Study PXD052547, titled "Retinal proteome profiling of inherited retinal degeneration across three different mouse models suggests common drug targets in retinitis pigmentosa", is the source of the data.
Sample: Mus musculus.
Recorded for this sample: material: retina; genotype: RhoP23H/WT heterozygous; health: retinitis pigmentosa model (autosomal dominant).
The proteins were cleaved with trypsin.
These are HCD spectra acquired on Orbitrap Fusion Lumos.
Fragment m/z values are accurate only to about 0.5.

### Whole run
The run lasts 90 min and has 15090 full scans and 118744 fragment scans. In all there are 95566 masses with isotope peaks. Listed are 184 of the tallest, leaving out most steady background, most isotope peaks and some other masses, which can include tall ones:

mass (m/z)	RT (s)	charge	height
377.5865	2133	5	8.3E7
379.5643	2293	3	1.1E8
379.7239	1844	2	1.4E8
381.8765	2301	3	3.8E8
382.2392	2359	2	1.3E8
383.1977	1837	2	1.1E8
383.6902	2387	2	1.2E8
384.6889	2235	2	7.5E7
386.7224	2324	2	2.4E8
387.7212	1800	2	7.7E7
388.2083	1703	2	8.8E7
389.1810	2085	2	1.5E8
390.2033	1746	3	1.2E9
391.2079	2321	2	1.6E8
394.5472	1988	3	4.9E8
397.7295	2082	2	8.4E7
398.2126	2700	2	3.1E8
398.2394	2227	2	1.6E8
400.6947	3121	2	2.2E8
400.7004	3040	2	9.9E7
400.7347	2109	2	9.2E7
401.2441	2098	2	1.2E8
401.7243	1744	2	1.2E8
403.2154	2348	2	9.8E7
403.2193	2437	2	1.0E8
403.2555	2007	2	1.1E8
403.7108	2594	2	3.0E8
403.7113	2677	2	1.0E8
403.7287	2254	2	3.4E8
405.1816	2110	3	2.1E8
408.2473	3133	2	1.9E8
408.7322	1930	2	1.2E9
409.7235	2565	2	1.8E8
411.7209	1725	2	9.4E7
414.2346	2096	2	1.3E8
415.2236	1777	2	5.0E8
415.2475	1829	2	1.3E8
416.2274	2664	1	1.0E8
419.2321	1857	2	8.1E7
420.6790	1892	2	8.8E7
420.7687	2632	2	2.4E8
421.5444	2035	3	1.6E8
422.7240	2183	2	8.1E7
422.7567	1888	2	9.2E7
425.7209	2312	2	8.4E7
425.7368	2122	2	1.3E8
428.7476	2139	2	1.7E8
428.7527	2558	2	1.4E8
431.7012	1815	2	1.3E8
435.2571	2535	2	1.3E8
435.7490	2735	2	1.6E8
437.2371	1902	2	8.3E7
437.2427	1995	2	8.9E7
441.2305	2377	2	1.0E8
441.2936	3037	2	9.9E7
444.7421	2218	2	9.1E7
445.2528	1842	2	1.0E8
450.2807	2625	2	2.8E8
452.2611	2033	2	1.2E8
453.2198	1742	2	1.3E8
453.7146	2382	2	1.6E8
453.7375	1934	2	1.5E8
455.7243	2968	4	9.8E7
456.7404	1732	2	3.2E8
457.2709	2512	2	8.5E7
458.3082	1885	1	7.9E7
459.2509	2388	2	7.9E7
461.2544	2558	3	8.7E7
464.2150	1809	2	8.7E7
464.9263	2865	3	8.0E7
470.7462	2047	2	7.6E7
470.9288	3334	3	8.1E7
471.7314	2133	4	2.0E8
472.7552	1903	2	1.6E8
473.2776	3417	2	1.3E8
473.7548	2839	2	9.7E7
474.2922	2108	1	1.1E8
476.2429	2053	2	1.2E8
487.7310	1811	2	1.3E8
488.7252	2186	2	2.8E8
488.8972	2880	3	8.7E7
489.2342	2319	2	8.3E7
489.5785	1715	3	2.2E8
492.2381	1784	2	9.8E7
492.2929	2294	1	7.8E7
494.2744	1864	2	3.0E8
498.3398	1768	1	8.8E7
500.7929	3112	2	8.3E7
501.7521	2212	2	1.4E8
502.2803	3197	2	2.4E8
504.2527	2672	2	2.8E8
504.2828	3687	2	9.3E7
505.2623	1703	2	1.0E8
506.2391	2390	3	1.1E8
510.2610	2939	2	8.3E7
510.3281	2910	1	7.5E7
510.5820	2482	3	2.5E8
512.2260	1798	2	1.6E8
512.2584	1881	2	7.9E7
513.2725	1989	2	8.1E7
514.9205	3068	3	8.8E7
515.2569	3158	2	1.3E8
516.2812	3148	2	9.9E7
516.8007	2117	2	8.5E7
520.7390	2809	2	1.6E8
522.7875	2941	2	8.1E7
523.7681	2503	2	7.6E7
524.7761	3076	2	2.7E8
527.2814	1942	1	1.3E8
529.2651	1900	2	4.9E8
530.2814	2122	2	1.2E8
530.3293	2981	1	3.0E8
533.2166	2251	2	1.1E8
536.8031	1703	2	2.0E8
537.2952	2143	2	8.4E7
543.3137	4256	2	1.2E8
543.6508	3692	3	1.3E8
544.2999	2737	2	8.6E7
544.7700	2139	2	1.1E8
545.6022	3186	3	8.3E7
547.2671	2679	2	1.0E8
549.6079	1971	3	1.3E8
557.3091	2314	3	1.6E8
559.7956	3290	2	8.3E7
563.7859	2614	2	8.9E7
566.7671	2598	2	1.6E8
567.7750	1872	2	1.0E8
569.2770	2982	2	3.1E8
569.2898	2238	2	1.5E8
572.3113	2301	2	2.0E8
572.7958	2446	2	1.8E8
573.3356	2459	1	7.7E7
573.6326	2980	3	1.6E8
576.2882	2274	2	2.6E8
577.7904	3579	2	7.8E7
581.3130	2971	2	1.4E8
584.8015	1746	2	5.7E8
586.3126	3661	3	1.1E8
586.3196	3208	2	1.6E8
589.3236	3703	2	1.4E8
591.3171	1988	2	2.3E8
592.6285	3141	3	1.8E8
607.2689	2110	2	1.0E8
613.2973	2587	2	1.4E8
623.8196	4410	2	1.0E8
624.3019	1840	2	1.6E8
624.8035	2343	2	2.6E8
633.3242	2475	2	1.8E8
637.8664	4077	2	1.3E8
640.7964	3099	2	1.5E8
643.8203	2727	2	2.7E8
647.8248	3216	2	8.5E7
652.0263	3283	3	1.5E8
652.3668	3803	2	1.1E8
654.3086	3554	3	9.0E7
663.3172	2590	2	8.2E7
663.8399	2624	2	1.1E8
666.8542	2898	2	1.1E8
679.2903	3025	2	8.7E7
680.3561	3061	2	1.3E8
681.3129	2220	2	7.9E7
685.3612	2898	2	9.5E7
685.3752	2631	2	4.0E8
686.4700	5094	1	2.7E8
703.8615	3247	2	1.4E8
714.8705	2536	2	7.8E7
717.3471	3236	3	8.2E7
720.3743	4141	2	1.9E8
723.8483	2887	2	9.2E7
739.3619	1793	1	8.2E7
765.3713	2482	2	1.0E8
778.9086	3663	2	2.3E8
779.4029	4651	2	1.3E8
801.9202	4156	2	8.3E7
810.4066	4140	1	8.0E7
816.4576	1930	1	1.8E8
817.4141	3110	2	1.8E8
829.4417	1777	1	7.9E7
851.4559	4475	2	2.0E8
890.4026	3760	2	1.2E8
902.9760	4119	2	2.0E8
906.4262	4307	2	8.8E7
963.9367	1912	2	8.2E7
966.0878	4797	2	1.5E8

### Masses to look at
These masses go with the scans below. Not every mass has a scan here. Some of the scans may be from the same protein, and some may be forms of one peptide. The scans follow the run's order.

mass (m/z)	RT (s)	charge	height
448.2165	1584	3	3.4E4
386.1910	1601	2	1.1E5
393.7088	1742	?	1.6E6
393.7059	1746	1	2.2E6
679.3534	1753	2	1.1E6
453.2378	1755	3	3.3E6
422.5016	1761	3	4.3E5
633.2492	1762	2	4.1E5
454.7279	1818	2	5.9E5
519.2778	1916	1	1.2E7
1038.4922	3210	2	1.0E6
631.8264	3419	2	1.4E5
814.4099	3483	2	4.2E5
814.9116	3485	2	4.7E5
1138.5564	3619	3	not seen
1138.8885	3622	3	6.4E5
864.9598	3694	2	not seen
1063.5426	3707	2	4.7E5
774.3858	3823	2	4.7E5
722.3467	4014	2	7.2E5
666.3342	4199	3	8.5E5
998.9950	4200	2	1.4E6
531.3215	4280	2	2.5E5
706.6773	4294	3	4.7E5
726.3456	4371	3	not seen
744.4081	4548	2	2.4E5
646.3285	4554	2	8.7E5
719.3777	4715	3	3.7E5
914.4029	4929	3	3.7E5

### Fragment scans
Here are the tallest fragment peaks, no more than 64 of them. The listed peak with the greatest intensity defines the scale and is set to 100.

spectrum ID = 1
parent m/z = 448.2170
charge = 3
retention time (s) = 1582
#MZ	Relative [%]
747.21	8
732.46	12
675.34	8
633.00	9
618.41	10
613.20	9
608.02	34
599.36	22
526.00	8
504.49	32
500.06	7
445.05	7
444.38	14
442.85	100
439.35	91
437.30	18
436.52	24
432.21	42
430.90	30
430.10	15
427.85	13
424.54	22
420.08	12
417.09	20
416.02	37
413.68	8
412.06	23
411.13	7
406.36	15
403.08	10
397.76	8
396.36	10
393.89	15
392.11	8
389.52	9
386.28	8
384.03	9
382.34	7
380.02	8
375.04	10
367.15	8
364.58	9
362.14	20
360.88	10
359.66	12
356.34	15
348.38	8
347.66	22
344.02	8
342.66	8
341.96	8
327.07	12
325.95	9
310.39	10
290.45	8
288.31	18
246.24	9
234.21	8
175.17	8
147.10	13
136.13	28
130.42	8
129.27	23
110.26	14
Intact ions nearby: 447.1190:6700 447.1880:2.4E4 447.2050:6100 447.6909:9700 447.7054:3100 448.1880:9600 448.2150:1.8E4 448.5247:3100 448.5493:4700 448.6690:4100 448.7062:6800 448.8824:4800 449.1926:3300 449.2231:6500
Identified fragments: y1 175.17, y2 288.31, y4 504.49, y8(2+) 500.06, y10(2+) 608.02, b6(2+) 356.34, imm H 110.26
Sequence: KSEHNDQSEIR
ID confidence: confident

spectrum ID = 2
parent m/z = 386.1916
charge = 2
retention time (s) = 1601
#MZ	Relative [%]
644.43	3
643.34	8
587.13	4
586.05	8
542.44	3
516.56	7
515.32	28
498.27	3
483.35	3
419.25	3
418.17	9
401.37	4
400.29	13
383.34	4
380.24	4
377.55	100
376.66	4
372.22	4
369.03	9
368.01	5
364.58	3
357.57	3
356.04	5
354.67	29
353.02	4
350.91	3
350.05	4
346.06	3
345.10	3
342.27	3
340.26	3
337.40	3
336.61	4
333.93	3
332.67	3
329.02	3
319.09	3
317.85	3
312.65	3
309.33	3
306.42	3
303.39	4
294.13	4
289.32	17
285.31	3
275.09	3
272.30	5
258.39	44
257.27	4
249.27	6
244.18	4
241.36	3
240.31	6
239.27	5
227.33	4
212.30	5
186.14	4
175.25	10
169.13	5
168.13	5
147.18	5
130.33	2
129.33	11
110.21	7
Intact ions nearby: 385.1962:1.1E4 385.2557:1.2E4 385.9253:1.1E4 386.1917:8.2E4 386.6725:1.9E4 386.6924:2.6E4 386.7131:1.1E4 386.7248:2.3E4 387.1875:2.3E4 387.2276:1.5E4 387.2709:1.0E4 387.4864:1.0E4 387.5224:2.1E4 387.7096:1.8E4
Identified fragments: y1 175.25, y2 289.32, y3 418.17, y4 515.32, y4(2+) 258.39, y5 586.05, y6 643.34, b2 186.14, b3 257.27, b5 483.35, y3-H2O 400.29, b2-H2O 168.13, b2-NH3 169.13, precursor-H2O(2+) 377.55, y3-H2O M+1 401.37, y3 M+1 419.25, y5 M+1 587.13, y6 M+1 644.43
Sequence: QGAPENR
ID confidence: fairly confident

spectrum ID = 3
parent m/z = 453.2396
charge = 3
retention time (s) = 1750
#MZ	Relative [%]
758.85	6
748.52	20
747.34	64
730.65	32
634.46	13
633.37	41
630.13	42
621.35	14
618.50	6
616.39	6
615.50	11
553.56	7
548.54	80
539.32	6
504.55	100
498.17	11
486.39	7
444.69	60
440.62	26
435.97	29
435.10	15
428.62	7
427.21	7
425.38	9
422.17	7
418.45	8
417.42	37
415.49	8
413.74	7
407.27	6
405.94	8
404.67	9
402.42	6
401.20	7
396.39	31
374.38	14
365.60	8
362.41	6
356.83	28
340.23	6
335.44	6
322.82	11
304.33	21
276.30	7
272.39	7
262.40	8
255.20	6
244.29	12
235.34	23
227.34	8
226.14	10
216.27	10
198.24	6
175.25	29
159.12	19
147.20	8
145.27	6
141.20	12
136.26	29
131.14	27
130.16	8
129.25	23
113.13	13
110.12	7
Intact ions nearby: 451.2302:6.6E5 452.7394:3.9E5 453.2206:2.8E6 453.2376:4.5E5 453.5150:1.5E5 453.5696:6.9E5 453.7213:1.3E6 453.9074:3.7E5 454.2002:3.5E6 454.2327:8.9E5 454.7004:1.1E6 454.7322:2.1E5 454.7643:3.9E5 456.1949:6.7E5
Identified fragments: y1 175.25, b2 129.25, b3 226.14, b8(2+) 417.42, b10(2+) 548.54, a3 198.24
Sequence: AGPPPEKRFDSR at M+1
ID confidence: fairly confident

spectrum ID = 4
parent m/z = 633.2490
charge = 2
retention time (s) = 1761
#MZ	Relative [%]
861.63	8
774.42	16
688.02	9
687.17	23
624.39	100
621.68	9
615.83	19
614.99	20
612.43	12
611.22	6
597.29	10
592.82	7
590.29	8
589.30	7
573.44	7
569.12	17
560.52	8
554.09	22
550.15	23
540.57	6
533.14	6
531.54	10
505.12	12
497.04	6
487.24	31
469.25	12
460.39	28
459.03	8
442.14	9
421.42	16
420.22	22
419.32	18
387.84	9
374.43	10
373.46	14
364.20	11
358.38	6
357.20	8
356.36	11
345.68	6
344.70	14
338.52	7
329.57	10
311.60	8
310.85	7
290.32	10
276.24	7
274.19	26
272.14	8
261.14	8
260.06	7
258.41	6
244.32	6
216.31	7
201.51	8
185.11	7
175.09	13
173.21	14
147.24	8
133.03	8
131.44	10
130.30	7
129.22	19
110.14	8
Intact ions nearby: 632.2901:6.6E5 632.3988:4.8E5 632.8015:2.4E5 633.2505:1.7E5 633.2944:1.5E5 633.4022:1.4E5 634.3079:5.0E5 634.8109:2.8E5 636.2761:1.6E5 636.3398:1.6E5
Identified fragments: y1 175.09, y2 290.32, y3 419.32, y4 550.15, y5 687.17, y6 774.42, y6(2+) 387.84, b3 274.19, y2-H2O 272.14, y4-NH3 533.14, precursor-H2O(2+) 624.39, imm H 110.14, y5 M+1 688.02
Sequence: EGSMSSHMEDR
ID confidence: confident

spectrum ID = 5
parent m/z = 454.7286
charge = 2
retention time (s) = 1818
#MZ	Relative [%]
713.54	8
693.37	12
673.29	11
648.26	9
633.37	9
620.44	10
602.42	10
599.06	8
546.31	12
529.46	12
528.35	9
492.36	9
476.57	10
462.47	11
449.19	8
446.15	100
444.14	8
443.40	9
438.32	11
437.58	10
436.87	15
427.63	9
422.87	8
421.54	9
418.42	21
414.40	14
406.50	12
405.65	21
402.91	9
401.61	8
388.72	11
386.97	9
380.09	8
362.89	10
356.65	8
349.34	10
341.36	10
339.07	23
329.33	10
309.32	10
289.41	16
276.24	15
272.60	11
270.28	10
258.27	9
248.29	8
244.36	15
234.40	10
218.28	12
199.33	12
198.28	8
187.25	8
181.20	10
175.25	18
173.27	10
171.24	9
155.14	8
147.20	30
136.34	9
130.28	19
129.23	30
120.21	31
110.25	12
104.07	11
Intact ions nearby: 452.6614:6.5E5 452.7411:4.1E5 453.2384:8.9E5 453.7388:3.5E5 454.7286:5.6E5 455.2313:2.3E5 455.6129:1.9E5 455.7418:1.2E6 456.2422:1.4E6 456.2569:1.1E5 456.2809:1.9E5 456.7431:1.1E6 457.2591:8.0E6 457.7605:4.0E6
Identified fragments: y1 147.20, y2 218.28, y3 289.41, y4 418.42, y5 546.31, y6 693.37, b5 620.44, y1-H2O 129.23, b2-H2O 198.28, b5-H2O 602.42, b6-H2O 673.29, precursor-H2O(2+) 446.15, imm F 120.21
Sequence: QSFQEAAK
ID confidence: confident

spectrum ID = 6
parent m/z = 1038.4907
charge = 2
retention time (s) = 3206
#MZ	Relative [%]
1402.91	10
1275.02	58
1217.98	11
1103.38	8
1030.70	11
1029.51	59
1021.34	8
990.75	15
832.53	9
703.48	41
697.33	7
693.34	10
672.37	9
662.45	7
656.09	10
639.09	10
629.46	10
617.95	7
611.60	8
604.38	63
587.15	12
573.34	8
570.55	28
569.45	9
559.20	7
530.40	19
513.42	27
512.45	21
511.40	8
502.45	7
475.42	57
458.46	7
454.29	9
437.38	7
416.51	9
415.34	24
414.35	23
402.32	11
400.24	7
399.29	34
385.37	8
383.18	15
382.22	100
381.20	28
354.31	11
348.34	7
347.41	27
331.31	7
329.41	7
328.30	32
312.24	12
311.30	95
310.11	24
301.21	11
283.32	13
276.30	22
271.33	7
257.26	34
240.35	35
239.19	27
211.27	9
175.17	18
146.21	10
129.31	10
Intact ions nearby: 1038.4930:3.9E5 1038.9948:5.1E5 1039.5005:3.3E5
Identified fragments: y1 175.17, y2 276.30, y3 347.41, y4 475.42, y5 604.38, y6 703.48, y7 832.53, y9 990.75, y13 1402.91, b2 257.26, b3 328.30, b4 399.29, b5 530.40, y4-NH3 458.46, b2-H2O 239.19, b3-NH3 311.30, b4-H2O 381.20, b4-NH3 382.22, b5-H2O 512.45, b5-NH3 513.42, b6-H2O 569.45, a5 502.45, precursor-H2O(2+) 1029.51, b4-NH3 M+1 383.18, b4 M+1 400.24
Sequence: QQAAMGSQGNLSAEVEQATR
ID confidence: confident

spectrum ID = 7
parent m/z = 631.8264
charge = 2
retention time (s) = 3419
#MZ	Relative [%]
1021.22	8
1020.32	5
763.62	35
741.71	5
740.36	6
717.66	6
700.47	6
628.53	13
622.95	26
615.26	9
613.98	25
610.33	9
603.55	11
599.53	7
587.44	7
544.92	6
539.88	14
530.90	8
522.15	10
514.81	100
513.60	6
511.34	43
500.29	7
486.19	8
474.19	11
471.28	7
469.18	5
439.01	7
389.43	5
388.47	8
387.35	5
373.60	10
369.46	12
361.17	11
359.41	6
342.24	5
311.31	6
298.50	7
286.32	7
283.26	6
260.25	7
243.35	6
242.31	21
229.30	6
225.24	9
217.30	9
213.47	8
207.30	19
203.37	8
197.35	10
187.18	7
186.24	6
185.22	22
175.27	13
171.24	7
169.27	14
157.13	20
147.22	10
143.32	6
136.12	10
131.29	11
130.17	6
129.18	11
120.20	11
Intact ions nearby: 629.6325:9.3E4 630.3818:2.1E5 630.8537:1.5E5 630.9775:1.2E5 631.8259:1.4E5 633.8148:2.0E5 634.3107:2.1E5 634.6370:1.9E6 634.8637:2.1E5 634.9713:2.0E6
Identified fragments: y1 175.27, y3 361.17, y4 474.19, y5 603.55, y6 763.62, y7(2+) 439.01, y9(2+) 539.88, b2 185.22, b3 286.32, b4 387.35, b5 500.29, b4-H2O 369.46, a4 359.41, a2 or y1-H2O 157.13, precursor-H2O(2+) 622.95
Sequence: ALTTLC(+57.02)ELADR
ID confidence: confident

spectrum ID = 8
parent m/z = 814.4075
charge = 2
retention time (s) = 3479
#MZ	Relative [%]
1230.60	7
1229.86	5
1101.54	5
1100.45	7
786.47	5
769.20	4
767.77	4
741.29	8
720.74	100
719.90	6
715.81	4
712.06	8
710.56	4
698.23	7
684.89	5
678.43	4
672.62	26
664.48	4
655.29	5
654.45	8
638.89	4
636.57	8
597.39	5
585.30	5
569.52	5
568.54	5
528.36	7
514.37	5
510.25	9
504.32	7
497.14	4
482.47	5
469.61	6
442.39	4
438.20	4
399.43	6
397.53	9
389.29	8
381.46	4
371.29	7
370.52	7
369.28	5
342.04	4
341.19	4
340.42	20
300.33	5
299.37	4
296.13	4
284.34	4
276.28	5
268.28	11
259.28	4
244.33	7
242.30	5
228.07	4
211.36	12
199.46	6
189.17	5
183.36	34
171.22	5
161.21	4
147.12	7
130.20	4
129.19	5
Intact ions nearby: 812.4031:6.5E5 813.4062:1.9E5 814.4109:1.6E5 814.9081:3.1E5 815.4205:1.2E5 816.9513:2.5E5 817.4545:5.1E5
Identified fragments: y1 147.12, y2 276.28, y3 389.29, y4 504.32, y6 672.62, y7 786.47, y14(2+) 720.74, b2 189.17, b4 399.43, b5 528.36, b6 585.30, y1-H2O 129.19, y2-NH3 259.28, y6-H2O 654.45, b2-H2O 171.22, b3-H2O 268.28, b5-H2O 510.25, a2 161.21
Sequence: TSPIEGLSGNPADLEK
ID confidence: fairly confident

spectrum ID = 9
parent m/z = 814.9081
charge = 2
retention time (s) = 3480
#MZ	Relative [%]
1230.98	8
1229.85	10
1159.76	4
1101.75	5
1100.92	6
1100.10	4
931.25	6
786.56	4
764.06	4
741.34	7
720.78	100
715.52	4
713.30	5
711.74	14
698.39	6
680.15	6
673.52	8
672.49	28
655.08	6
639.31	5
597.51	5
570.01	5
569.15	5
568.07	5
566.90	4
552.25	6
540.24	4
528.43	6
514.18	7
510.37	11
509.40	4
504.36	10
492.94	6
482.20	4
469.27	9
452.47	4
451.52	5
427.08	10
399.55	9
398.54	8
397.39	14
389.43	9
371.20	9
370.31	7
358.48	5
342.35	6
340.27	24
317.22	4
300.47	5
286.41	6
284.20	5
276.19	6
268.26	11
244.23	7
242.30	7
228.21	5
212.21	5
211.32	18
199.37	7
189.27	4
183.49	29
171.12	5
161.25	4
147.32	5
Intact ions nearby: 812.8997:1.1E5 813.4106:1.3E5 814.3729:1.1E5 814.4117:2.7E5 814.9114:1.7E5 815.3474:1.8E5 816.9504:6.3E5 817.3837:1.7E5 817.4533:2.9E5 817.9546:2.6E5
Relative to scan 8, the neutral mass is about 1.00 Da heavier. The peaks in common include scan 8's b4, b5, y1, y2, y3, y4, y6 and y14(2+).
Identified fragments: y1 147.32, y2 276.19, y3 389.43, y4 504.36, y6 672.49, y14(2+) 720.78, b2 189.27, b3 286.41, b4 399.55, b5 528.43, b7 698.39, b2-H2O 171.12, b3-H2O 268.26, b5-H2O 510.37, a2 161.25, a4 or y3-H2O 371.20, y6 M+1 673.52
Sequence: TSPIEGLSGN(+0.98)PADLEK
ID confidence: leaning
Not ruled out: TSPIEGLSGNPADLEK at M+1 (doubtful)

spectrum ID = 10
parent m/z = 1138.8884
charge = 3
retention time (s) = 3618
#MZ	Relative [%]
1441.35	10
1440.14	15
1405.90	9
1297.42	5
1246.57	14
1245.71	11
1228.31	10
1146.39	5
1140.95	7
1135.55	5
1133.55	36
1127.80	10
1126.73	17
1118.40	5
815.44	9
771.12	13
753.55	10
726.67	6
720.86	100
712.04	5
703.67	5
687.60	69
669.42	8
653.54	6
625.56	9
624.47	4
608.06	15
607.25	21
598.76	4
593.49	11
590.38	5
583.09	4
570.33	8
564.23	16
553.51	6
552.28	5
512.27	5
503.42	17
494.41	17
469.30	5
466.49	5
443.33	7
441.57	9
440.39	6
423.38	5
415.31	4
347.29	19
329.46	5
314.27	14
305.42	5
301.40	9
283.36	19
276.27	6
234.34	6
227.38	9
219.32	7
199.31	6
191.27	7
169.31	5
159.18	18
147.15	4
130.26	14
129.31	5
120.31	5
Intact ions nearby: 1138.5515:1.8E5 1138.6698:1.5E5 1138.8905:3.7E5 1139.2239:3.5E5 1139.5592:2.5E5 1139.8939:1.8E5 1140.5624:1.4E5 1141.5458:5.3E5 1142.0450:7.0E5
Identified fragments: y1 147.15, y2 234.34, y3 305.42, y5 503.42, y6 590.38, y7 687.60, y11 1126.73, y11(2+) 564.23, y14(2+) 720.86, y15(2+) 771.12, b2 219.32, b3 347.29, b4 494.41, b5 593.49, b11 1245.71, b12 1405.90, b12(2+) 703.67, y1-H2O 129.31, y1-NH3 130.26, y7-H2O 669.42, a2 191.27, imm F 120.31, imm W 159.18, y11 M+1 1127.80
Sequence: AFQFVETHGEVC(+57.02)PANWTPESPTIKPSPTASK at M+1
ID confidence: leaning
Not ruled out: AFQFVETHGEVC(+57.02)PAN(+0.98)WTPESPTIKPSPTASK (doubtful)

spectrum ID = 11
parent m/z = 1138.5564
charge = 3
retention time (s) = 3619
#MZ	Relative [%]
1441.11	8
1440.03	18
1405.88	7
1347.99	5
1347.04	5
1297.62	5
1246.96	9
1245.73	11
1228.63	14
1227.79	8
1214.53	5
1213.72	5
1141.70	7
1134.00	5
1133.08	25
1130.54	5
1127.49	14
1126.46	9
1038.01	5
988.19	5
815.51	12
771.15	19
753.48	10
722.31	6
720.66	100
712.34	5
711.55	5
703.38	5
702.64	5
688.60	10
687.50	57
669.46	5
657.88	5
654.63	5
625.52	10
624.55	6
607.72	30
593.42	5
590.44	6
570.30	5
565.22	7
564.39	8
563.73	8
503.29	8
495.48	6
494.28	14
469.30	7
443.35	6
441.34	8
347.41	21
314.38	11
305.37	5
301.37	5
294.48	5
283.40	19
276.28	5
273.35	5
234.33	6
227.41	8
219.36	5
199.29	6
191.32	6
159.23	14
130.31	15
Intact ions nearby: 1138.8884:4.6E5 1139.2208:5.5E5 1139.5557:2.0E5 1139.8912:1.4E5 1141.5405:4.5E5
Identified fragments: y2 234.33, y3 305.37, y5 503.29, y6 590.44, y7 687.50, y8 815.51, y12 1213.72, y12(2+) 607.72, y14 1440.03, y14(2+) 720.66, y15(2+) 771.15, y25(2+) 1347.04, b2 219.36, b3 347.41, b4 494.28, b5 593.42, b6 722.31, b11 1245.73, b12 1405.88, b12(2+) 703.38, b17(2+) 988.19, y1-NH3 130.31, y7-H2O 669.46, b11-NH3 1228.63, a2 191.32, y11 or y21-NH3(2+) 1126.46, imm W 159.23, b4 M+1 495.48, y7 M+1 688.60, y12 M+1 1214.53, y14 M+1 1441.11
Sequence: AFQFVETHGEVC(+57.02)PANWTPESPTIKPSPTASK
ID confidence: confident

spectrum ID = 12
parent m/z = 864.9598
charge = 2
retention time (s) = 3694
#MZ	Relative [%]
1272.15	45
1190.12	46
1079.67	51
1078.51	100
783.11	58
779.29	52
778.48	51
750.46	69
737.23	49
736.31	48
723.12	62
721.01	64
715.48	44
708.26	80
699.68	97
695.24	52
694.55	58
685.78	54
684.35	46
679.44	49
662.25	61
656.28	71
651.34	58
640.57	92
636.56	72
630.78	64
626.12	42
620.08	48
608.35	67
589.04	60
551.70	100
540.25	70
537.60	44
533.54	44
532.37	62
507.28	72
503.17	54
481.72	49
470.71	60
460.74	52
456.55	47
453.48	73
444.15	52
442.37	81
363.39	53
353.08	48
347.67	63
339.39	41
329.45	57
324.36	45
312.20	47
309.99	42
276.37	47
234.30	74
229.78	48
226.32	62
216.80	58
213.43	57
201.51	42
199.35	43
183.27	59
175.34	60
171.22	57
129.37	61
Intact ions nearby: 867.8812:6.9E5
Identified fragments: y1 175.34, y2 276.37, y3 363.39, y6 608.35, y14(2+) 695.24, b2 171.22, b6 or y5 551.70
Sequence: AVLGPLVGAVDQ(+0.98)GTSSTR
ID confidence: tentative
Not ruled out: AVLGPLVGAVDQGTSSTR at M+1 (doubtful)

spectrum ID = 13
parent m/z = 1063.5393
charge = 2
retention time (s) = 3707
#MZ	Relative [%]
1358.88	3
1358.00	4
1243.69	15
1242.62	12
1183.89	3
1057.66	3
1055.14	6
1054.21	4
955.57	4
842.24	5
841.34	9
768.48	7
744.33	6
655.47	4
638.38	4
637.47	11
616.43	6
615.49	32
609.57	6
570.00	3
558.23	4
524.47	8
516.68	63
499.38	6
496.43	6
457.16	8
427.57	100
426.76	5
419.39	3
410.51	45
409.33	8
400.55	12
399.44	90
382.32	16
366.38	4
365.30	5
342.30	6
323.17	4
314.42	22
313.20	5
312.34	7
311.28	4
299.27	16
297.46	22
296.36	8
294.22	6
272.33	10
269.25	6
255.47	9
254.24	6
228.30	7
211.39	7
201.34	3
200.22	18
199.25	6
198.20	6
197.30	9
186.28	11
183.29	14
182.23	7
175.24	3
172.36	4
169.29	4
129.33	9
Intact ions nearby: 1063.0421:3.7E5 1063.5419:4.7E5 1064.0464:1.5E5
Identified fragments: y1 175.24, y2 272.33, y3 419.39, y4 516.68, y5 615.49, y8 955.57, y11 1242.62, b2 200.22, b3 314.42, b4 427.57, b5 524.47, b6 637.47, b7 768.48, y2-H2O 254.24, y4-NH3 499.38, b2-H2O 182.23, b2-NH3 183.29, b3-H2O 296.36, b3-NH3 297.46, b4-H2O 409.33, b4-NH3 410.51, a2 172.36, a4 399.44, a5 496.43, a6 609.57, y7 or y15-H2O(2+) 841.34, precursor-H2O(2+) 1054.21, y5 M+1 616.43, b6 M+1 638.38
Sequence: KANIPIMDTGENPEVPFPR at M+1
ID confidence: fairly confident

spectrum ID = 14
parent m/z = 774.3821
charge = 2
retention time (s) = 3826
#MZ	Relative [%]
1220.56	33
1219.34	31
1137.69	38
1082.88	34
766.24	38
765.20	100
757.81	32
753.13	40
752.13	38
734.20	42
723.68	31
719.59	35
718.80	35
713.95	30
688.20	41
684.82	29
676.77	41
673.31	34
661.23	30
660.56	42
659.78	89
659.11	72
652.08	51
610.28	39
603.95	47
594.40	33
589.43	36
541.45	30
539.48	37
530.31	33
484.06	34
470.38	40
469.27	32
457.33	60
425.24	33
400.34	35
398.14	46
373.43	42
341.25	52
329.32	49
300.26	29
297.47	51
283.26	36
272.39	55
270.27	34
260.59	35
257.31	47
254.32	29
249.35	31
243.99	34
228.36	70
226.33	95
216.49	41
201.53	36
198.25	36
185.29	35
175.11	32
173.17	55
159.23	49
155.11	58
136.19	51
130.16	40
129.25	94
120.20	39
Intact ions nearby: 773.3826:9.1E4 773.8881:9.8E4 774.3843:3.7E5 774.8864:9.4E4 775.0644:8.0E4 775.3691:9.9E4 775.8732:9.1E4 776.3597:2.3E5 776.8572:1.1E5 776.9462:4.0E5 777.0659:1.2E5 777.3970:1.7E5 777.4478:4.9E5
Identified fragments: y1 175.11, y3 400.34, y4 457.33, y6 719.59, b3 341.25, b4 470.38, a2 185.29, precursor-H2O(2+) 765.20, imm F 120.20
Sequence: LVQQ(+0.98)MLDDFGPQR
ID confidence: tentative
Not ruled out: LVQQMLDDFGPQR at M+1 (doubtful); LVQ(+0.98)QMLDDFGPQR (doubtful)

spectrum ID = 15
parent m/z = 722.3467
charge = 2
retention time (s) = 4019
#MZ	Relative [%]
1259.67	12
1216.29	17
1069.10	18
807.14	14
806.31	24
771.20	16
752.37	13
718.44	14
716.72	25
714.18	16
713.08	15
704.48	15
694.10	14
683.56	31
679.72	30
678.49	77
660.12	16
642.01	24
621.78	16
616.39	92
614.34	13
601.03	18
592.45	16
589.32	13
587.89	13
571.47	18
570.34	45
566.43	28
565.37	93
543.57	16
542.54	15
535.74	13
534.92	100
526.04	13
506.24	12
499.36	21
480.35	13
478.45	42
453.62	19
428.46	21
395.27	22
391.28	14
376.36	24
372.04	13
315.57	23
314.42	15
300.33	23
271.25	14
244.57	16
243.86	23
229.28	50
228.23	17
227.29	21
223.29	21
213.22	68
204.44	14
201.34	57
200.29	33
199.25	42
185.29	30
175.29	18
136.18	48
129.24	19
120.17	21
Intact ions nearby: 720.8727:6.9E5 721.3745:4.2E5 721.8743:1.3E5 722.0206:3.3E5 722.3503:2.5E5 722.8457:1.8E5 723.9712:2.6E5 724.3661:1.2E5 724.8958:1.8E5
Identified fragments: y1 175.29, y6 592.45, y8 806.31, y10(2+) 565.37, b4 478.45, a1 129.24, imm Y 136.18, y8 M+1 807.14
Sequence: RASYC(+57.02)TLGTAGMR
ID confidence: fairly confident

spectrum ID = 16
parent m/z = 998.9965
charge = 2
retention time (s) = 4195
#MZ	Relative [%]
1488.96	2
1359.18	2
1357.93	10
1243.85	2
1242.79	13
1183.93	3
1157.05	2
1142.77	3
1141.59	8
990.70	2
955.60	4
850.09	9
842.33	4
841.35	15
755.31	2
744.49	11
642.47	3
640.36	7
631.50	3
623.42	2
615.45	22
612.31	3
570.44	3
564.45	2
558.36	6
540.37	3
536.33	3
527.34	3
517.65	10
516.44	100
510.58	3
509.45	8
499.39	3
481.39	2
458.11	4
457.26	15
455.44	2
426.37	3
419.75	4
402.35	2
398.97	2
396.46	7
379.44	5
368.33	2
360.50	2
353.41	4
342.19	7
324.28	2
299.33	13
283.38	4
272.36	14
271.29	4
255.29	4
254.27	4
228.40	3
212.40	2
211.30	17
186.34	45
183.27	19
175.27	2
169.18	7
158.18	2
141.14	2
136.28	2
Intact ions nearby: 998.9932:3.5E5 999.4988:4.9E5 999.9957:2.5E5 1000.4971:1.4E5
Identified fragments: y1 175.27, y2 272.36, y4 516.44, y5 615.45, y6 744.49, y8 955.60, y10 1141.59, y11 1242.79, y12 1357.93, y15(2+) 850.09, b2 186.34, b3 299.33, b4 396.46, b5 509.45, b6 640.36, y2-H2O 254.27, y3-NH3 402.35, y4-NH3 499.39, b2-NH3 169.18, b4-NH3 379.44, b6-NH3 623.42, a3 271.29, a4 368.33, a5 481.39, y7 or y15-H2O(2+) 841.35, b5 M+1 510.58, y10 M+1 1142.77, y11 M+1 1243.85
Sequence: ANIPIMDTGENPEVPFPR
ID confidence: confident

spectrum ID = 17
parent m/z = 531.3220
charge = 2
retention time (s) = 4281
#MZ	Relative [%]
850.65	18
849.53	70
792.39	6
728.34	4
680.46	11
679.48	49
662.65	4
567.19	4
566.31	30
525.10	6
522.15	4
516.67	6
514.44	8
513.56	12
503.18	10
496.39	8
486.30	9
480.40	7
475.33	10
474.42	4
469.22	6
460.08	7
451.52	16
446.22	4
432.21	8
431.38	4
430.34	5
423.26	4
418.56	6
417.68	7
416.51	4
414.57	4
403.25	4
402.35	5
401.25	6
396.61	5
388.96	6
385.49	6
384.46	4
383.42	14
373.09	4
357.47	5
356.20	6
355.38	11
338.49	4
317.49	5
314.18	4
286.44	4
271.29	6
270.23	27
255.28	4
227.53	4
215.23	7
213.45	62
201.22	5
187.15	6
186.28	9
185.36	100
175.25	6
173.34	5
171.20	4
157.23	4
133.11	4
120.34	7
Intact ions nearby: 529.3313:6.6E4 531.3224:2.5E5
Identified fragments: y1 175.25, y3 451.52, y4 566.31, y5 679.48, y7 849.53, b3 270.23, b4 383.42, b5 496.39, y1-H2O 157.23, a2 185.36, a4 355.38, b4 M+1 384.46, y4 M+1 567.19, y5 M+1 680.46, y7 M+1 850.65
Sequence: LVGLLDLYR
ID confidence: confident

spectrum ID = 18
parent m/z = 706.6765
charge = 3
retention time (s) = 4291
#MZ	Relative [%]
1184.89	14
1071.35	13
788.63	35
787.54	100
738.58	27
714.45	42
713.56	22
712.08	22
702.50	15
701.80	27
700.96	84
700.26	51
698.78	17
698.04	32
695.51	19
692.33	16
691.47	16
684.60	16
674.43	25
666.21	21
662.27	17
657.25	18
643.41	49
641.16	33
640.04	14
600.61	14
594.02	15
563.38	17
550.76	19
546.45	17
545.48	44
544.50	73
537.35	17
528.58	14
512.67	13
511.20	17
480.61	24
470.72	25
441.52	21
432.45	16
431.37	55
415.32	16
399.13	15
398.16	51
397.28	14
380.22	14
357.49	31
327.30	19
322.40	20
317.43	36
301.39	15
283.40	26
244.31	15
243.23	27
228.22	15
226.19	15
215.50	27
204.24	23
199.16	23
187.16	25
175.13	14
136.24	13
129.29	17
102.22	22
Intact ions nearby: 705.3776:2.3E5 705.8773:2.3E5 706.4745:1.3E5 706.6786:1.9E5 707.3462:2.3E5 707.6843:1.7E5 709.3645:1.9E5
Identified fragments: y1 175.13, y14(2+) 714.45, b2 187.16, b7 691.47, b13(2+) 666.21, y13(2+) or b13-H2O(2+) 657.25, precursor-H2O(3+) 700.96
Sequence: VSC(+57.02)EASGDADPLQSLSAGVVR
ID confidence: leaning

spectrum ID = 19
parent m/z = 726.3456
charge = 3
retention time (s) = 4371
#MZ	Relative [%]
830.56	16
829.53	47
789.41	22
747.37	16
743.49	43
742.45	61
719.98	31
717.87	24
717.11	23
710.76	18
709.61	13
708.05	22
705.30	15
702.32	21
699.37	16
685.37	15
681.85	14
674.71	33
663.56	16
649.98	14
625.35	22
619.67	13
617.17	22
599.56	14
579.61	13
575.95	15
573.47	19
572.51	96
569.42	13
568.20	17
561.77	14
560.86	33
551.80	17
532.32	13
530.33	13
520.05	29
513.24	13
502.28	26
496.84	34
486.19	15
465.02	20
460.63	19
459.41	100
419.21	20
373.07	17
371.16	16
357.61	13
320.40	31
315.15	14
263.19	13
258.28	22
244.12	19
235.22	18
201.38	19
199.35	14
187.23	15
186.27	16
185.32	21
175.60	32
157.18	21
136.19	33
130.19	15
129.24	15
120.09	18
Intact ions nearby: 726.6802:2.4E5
Identified fragments: y4 459.41, y5 572.51, y6 685.37, y7 742.45, y8 829.53, y9(2+) 465.02, y12(2+) 649.98, b2 244.12, b3 373.07, b9(2+) 560.86, b11(2+) 674.71, b12(2+) 717.87, y1-H2O 157.18, b4-H2O 502.28, b5-H2O 617.17, b4 or y10-H2O(2+) 520.05, y5 M+1 573.47, y8 M+1 830.56
Sequence: ENEM(+15.99)DENLEQVSGIIGNLR at M+1
ID confidence: fairly confident

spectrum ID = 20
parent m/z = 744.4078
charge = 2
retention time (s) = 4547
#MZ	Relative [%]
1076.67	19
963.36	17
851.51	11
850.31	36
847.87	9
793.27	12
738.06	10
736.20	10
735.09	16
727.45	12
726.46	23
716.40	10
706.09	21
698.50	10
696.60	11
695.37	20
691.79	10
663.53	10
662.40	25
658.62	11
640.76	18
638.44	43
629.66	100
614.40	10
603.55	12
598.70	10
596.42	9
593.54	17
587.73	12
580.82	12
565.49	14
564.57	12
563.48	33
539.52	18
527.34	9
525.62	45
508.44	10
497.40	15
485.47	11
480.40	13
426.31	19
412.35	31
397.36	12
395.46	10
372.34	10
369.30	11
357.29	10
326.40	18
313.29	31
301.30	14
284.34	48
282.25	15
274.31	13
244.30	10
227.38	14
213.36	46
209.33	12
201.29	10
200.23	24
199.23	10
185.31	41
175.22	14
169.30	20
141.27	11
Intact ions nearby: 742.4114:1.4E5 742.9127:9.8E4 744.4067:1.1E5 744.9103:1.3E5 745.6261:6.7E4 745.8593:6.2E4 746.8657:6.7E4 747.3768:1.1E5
Identified fragments: y1 175.22, y2 274.31, y4 563.48, y5 662.40, y6 793.27, y6(2+) 397.36, y7 850.31, y8 963.36, y9 1076.67, b2 213.36, b3 284.34, b4 412.35, b5 525.62, b4-NH3 395.46, b5-NH3 508.44, a2 185.31, a5 497.40, b6 or y11(2+) 638.44, b7 or y12(2+) 695.37, y4 M+1 564.57, y5 M+1 663.53, y7 M+1 851.51
Sequence: VLAQLLGMVC(+57.02)EVR
ID confidence: confident

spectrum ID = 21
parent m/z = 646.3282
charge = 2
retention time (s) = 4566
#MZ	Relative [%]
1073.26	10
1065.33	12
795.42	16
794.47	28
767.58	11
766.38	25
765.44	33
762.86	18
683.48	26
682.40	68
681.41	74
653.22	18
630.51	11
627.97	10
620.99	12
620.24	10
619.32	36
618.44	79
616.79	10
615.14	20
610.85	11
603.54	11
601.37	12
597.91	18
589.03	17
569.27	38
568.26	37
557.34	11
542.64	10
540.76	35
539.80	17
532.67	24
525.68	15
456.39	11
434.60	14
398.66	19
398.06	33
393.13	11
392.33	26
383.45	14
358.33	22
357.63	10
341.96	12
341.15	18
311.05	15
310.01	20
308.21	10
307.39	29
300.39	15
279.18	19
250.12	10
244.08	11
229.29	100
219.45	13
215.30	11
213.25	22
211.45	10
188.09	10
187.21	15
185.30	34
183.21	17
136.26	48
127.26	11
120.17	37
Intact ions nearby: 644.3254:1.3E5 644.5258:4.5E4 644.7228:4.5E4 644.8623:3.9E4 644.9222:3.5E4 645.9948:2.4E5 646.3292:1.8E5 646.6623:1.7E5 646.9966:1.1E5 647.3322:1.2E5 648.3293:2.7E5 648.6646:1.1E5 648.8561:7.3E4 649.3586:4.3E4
Identified fragments: nothing assigned
Sequence: not identified

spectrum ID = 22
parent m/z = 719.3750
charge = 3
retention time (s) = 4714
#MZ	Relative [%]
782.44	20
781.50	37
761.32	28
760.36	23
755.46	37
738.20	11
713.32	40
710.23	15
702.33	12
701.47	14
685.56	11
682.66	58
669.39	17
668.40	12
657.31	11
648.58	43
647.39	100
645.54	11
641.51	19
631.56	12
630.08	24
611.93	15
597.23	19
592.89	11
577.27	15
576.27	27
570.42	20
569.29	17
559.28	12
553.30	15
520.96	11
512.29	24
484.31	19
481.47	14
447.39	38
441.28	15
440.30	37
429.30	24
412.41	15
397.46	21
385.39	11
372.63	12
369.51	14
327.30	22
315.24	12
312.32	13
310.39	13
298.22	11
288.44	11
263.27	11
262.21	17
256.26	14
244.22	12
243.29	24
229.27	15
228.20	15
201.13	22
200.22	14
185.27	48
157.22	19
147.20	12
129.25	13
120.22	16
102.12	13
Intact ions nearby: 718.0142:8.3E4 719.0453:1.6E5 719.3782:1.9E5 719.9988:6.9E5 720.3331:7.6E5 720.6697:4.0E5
Identified fragments: y1 147.20, y2 262.21, y4 447.39, y5 576.27, y6 647.39, y7 760.36, y11(2+) 631.56, b2 185.27, b3 298.22, b5 440.30, b6 553.30, b7 682.66, b8 781.50, b10(2+) 512.29, b12(2+) 641.51, a2 157.22, precursor-H2O(3+) 713.32, b5 M+1 441.28, y6 M+1 648.58, b8 M+1 782.44
Sequence: IAIAALEVLEEENLAENADK at M+1
ID confidence: leaning
Not ruled out: IAIAALEVLEEEN(+0.98)LAENADK (doubtful)

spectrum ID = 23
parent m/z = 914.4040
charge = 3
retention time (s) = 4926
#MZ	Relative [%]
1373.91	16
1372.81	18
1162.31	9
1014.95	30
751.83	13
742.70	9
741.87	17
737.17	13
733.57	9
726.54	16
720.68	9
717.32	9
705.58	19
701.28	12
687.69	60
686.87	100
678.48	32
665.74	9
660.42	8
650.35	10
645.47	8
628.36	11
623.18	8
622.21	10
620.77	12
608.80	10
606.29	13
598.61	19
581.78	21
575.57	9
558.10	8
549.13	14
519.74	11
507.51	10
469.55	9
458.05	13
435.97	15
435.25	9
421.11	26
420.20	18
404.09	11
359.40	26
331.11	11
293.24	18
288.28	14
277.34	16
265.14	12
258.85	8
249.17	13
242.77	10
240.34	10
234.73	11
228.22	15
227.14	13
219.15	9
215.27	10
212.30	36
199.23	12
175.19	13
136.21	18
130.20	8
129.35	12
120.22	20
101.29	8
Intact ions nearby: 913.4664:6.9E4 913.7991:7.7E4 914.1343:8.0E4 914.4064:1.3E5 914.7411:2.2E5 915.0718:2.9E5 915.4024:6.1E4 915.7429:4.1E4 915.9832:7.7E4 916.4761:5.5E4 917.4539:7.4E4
Identified fragments: y1 175.19, y2 288.28, y3 435.25, y4 598.61, y5 726.54, y11 1372.81, y11(2+) 686.87, b2 215.27, b4 359.40, b6 705.58, imm F 120.22, imm Y 136.21, y11 M+1 1373.91
Sequence: VDSGC(+57.02)WMLYEQPNFAGC(+57.02)QYFLR
ID confidence: confident

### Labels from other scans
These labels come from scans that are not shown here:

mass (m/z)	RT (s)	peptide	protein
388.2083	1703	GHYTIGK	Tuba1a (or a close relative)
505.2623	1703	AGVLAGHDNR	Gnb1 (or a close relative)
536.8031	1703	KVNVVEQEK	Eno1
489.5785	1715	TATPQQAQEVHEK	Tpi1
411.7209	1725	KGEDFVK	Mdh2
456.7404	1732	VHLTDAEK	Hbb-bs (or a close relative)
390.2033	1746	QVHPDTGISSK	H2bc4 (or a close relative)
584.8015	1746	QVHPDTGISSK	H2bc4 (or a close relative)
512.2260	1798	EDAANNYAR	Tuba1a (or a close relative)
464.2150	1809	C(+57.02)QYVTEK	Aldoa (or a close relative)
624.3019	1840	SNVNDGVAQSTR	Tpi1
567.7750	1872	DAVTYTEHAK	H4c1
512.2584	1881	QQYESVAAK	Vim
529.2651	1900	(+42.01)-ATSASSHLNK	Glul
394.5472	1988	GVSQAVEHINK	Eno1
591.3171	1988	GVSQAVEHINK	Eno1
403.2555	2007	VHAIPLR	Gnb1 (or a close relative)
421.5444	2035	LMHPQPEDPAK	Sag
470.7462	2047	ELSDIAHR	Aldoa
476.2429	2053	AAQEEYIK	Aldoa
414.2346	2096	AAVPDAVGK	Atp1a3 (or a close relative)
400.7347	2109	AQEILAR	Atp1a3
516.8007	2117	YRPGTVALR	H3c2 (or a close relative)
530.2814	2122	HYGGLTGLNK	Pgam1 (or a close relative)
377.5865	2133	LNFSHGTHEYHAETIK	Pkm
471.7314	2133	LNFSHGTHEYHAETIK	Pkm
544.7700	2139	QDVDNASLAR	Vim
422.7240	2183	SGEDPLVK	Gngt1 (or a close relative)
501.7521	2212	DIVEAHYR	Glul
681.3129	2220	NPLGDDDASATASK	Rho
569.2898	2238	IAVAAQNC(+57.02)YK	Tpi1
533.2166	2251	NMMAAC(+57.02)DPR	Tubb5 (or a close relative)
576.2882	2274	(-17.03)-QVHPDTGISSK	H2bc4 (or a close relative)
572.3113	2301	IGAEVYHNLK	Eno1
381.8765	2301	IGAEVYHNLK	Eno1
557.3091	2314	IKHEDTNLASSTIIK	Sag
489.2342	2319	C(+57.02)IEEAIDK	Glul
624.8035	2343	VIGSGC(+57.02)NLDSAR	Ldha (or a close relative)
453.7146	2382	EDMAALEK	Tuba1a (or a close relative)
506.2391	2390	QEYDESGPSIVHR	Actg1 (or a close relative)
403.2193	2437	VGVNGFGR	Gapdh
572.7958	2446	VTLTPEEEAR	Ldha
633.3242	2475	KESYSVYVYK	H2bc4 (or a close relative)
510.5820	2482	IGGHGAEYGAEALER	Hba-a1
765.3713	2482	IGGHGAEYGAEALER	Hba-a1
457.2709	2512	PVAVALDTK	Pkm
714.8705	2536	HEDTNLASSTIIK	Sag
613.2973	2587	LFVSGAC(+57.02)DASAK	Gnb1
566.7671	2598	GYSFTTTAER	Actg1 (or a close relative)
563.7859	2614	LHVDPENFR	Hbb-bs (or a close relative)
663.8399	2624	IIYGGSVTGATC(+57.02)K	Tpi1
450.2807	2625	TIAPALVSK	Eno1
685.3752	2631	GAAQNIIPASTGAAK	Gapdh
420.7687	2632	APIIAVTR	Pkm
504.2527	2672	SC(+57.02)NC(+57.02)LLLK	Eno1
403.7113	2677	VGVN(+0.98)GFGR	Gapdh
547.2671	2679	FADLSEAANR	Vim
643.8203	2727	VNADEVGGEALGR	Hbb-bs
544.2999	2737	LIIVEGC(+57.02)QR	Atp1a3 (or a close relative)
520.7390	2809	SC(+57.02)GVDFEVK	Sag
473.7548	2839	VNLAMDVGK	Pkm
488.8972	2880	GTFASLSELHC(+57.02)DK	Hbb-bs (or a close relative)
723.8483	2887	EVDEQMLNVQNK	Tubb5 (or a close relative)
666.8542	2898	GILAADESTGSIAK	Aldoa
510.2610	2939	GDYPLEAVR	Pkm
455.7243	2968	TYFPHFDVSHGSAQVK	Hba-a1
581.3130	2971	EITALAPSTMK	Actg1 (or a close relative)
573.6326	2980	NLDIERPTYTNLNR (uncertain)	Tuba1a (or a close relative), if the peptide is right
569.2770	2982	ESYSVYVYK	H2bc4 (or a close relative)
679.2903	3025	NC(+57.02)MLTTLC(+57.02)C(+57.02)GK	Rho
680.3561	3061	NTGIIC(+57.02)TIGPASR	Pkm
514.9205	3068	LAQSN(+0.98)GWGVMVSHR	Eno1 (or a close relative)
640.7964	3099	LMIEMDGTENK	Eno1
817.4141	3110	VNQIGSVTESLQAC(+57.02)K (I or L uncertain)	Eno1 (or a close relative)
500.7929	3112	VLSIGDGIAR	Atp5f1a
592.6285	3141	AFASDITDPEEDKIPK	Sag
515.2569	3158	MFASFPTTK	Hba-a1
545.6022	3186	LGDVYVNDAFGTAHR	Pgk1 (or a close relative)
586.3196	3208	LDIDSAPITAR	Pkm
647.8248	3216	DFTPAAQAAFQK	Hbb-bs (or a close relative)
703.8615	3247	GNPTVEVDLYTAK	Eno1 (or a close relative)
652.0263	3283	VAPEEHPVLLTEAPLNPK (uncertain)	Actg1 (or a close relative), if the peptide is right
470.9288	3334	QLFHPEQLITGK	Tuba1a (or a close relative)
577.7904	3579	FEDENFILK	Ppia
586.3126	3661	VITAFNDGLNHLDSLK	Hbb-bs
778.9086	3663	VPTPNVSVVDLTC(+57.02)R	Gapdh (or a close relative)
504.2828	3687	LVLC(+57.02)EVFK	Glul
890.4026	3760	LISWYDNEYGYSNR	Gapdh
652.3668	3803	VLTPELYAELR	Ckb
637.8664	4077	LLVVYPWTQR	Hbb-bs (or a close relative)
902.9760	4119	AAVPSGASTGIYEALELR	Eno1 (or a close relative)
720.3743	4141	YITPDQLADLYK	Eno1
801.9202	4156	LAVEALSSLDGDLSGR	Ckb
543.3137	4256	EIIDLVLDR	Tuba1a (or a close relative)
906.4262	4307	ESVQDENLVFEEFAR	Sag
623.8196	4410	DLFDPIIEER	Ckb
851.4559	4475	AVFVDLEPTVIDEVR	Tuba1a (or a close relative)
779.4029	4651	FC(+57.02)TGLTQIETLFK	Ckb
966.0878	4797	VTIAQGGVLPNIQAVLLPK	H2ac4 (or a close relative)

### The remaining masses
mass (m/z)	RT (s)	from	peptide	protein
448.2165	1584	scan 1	KSEHNDQSEIR	Ifit3
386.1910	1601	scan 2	QGAPENR	Atp2b4
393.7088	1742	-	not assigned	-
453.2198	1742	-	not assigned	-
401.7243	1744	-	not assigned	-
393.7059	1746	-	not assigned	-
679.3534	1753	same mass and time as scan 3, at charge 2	AGPPPEKRFDSR at M+1	Hnrnpul1
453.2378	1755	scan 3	AGPPPEKRFDSR at M+1	Hnrnpul1
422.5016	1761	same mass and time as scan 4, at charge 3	EGSMSSHMEDR	Ifit3
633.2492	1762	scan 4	EGSMSSHMEDR	Ifit3
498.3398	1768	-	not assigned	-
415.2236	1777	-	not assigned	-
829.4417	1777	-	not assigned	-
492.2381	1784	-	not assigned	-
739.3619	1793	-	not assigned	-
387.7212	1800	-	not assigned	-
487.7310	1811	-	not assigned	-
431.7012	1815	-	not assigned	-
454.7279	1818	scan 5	QSFQEAAK	Rit2
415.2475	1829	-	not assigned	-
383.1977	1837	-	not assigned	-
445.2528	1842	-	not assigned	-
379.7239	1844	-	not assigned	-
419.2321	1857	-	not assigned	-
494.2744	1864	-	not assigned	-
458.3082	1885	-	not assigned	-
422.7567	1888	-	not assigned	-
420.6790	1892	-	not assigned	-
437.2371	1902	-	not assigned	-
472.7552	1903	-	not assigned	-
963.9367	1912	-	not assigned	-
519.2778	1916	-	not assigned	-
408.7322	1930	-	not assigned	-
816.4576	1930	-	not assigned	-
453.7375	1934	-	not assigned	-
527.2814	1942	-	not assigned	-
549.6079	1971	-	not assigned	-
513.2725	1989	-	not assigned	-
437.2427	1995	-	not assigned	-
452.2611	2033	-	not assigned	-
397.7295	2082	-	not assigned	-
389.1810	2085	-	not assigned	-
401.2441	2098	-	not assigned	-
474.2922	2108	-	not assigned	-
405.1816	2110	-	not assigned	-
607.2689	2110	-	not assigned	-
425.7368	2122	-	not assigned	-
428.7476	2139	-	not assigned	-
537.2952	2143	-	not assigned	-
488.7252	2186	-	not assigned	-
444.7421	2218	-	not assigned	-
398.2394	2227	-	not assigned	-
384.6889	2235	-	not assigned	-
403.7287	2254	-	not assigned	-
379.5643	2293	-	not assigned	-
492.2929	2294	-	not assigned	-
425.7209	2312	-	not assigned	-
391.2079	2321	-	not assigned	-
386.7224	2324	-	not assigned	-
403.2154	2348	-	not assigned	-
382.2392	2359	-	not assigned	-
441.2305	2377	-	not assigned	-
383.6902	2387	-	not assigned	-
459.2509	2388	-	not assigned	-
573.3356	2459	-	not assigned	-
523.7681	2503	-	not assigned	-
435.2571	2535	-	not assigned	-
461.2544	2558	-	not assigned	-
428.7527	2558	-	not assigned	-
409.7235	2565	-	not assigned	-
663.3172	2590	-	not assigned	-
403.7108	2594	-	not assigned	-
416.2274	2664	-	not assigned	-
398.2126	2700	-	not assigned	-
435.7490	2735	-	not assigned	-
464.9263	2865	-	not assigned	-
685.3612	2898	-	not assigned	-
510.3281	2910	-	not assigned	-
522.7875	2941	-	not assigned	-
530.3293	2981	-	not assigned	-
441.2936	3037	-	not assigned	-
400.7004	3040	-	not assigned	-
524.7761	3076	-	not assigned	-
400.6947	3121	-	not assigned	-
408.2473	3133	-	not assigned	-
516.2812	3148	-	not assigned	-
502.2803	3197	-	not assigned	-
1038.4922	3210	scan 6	QQAAMGSQGNLSAEVEQATR	Atp6v1g2
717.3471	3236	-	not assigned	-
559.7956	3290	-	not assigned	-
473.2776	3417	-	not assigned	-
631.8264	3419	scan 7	ALTTLC(+57.02)ELADR	Esrrb
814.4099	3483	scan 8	TSPIEGLSGNPADLEK	Atp2b4
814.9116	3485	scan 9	TSPIEGLSGN(+0.98)PADLEK (uncertain)	Atp2b4
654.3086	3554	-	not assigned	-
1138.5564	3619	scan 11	AFQFVETHGEVC(+57.02)PANWTPESPTIKPSPTASK	Prdx3
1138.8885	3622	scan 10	AFQFVETHGEVC(+57.02)PANWTPESPTIKPSPTASK at M+1 (uncertain)	Prdx3
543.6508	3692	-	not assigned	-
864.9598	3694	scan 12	AVLGPLVGAVDQ(+0.98)GTSSTR (uncertain)	Gk, if the peptide is right
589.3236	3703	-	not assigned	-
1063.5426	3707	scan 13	KANIPIMDTGENPEVPFPR at M+1	Atp6v0a1
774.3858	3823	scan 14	LVQQ(+0.98)MLDDFGPQR (modification uncertain)	Urod
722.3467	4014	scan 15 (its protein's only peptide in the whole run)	RASYC(+57.02)TLGTAGMR	Nkx2-3 (rests on one peptide)
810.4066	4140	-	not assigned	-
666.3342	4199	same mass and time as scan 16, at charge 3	ANIPIMDTGENPEVPFPR	Atp6v0a1
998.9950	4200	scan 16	ANIPIMDTGENPEVPFPR	Atp6v0a1
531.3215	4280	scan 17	LVGLLDLYR	Esrrb
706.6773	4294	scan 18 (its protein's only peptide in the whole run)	VSC(+57.02)EASGDADPLQSLSAGVVR (uncertain)	Gon7, if the peptide is right (rests on one peptide)
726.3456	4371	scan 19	ENEM(+15.99)DENLEQVSGIIGNLR at M+1	Snap25
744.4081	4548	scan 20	VLAQLLGMVC(+57.02)EVR	Atp6v1g2
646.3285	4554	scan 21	not assigned	-
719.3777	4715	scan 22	IAIAALEVLEEENLAENADK at M+1 (uncertain)	Oat
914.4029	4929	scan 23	VDSGC(+57.02)WMLYEQPNFAGC(+57.02)QYFLR	Crygf (or a close relative)
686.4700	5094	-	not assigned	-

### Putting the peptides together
- Scans 1 and 4: 2 peptides of Interferon-induced protein with tetratricopeptide repeats 3 (Ifit3, Q64345). These scans cover residues 27-37 and 82-92 of its 403 residues.
- Scans 2, 8 and 9: 2 peptides of Plasma membrane calcium-transporting ATPase 4 (Atp2b4, Q6Q477). These scans cover residues 60-75 and 305-311 of its 1205 residues.
- Scans 6 and 20: 2 peptides of V-type proton ATPase subunit G 2 (Atp6v1g2, Q9WTT4). These scans cover residues 59-78 and 95-107 of its 118 residues.
- Scans 7 and 17: 2 peptides of Steroid hormone receptor ERR2 (Esrrb, Q61539). These scans cover residues 239-249 and 314-322 of its 433 residues.
- Scans 13 and 16: 2 peptides of V-type proton ATPase 116 kDa subunit a 1 (Atp6v0a1, Q9Z1G4). These scans cover residues 74-92 of its 839 residues.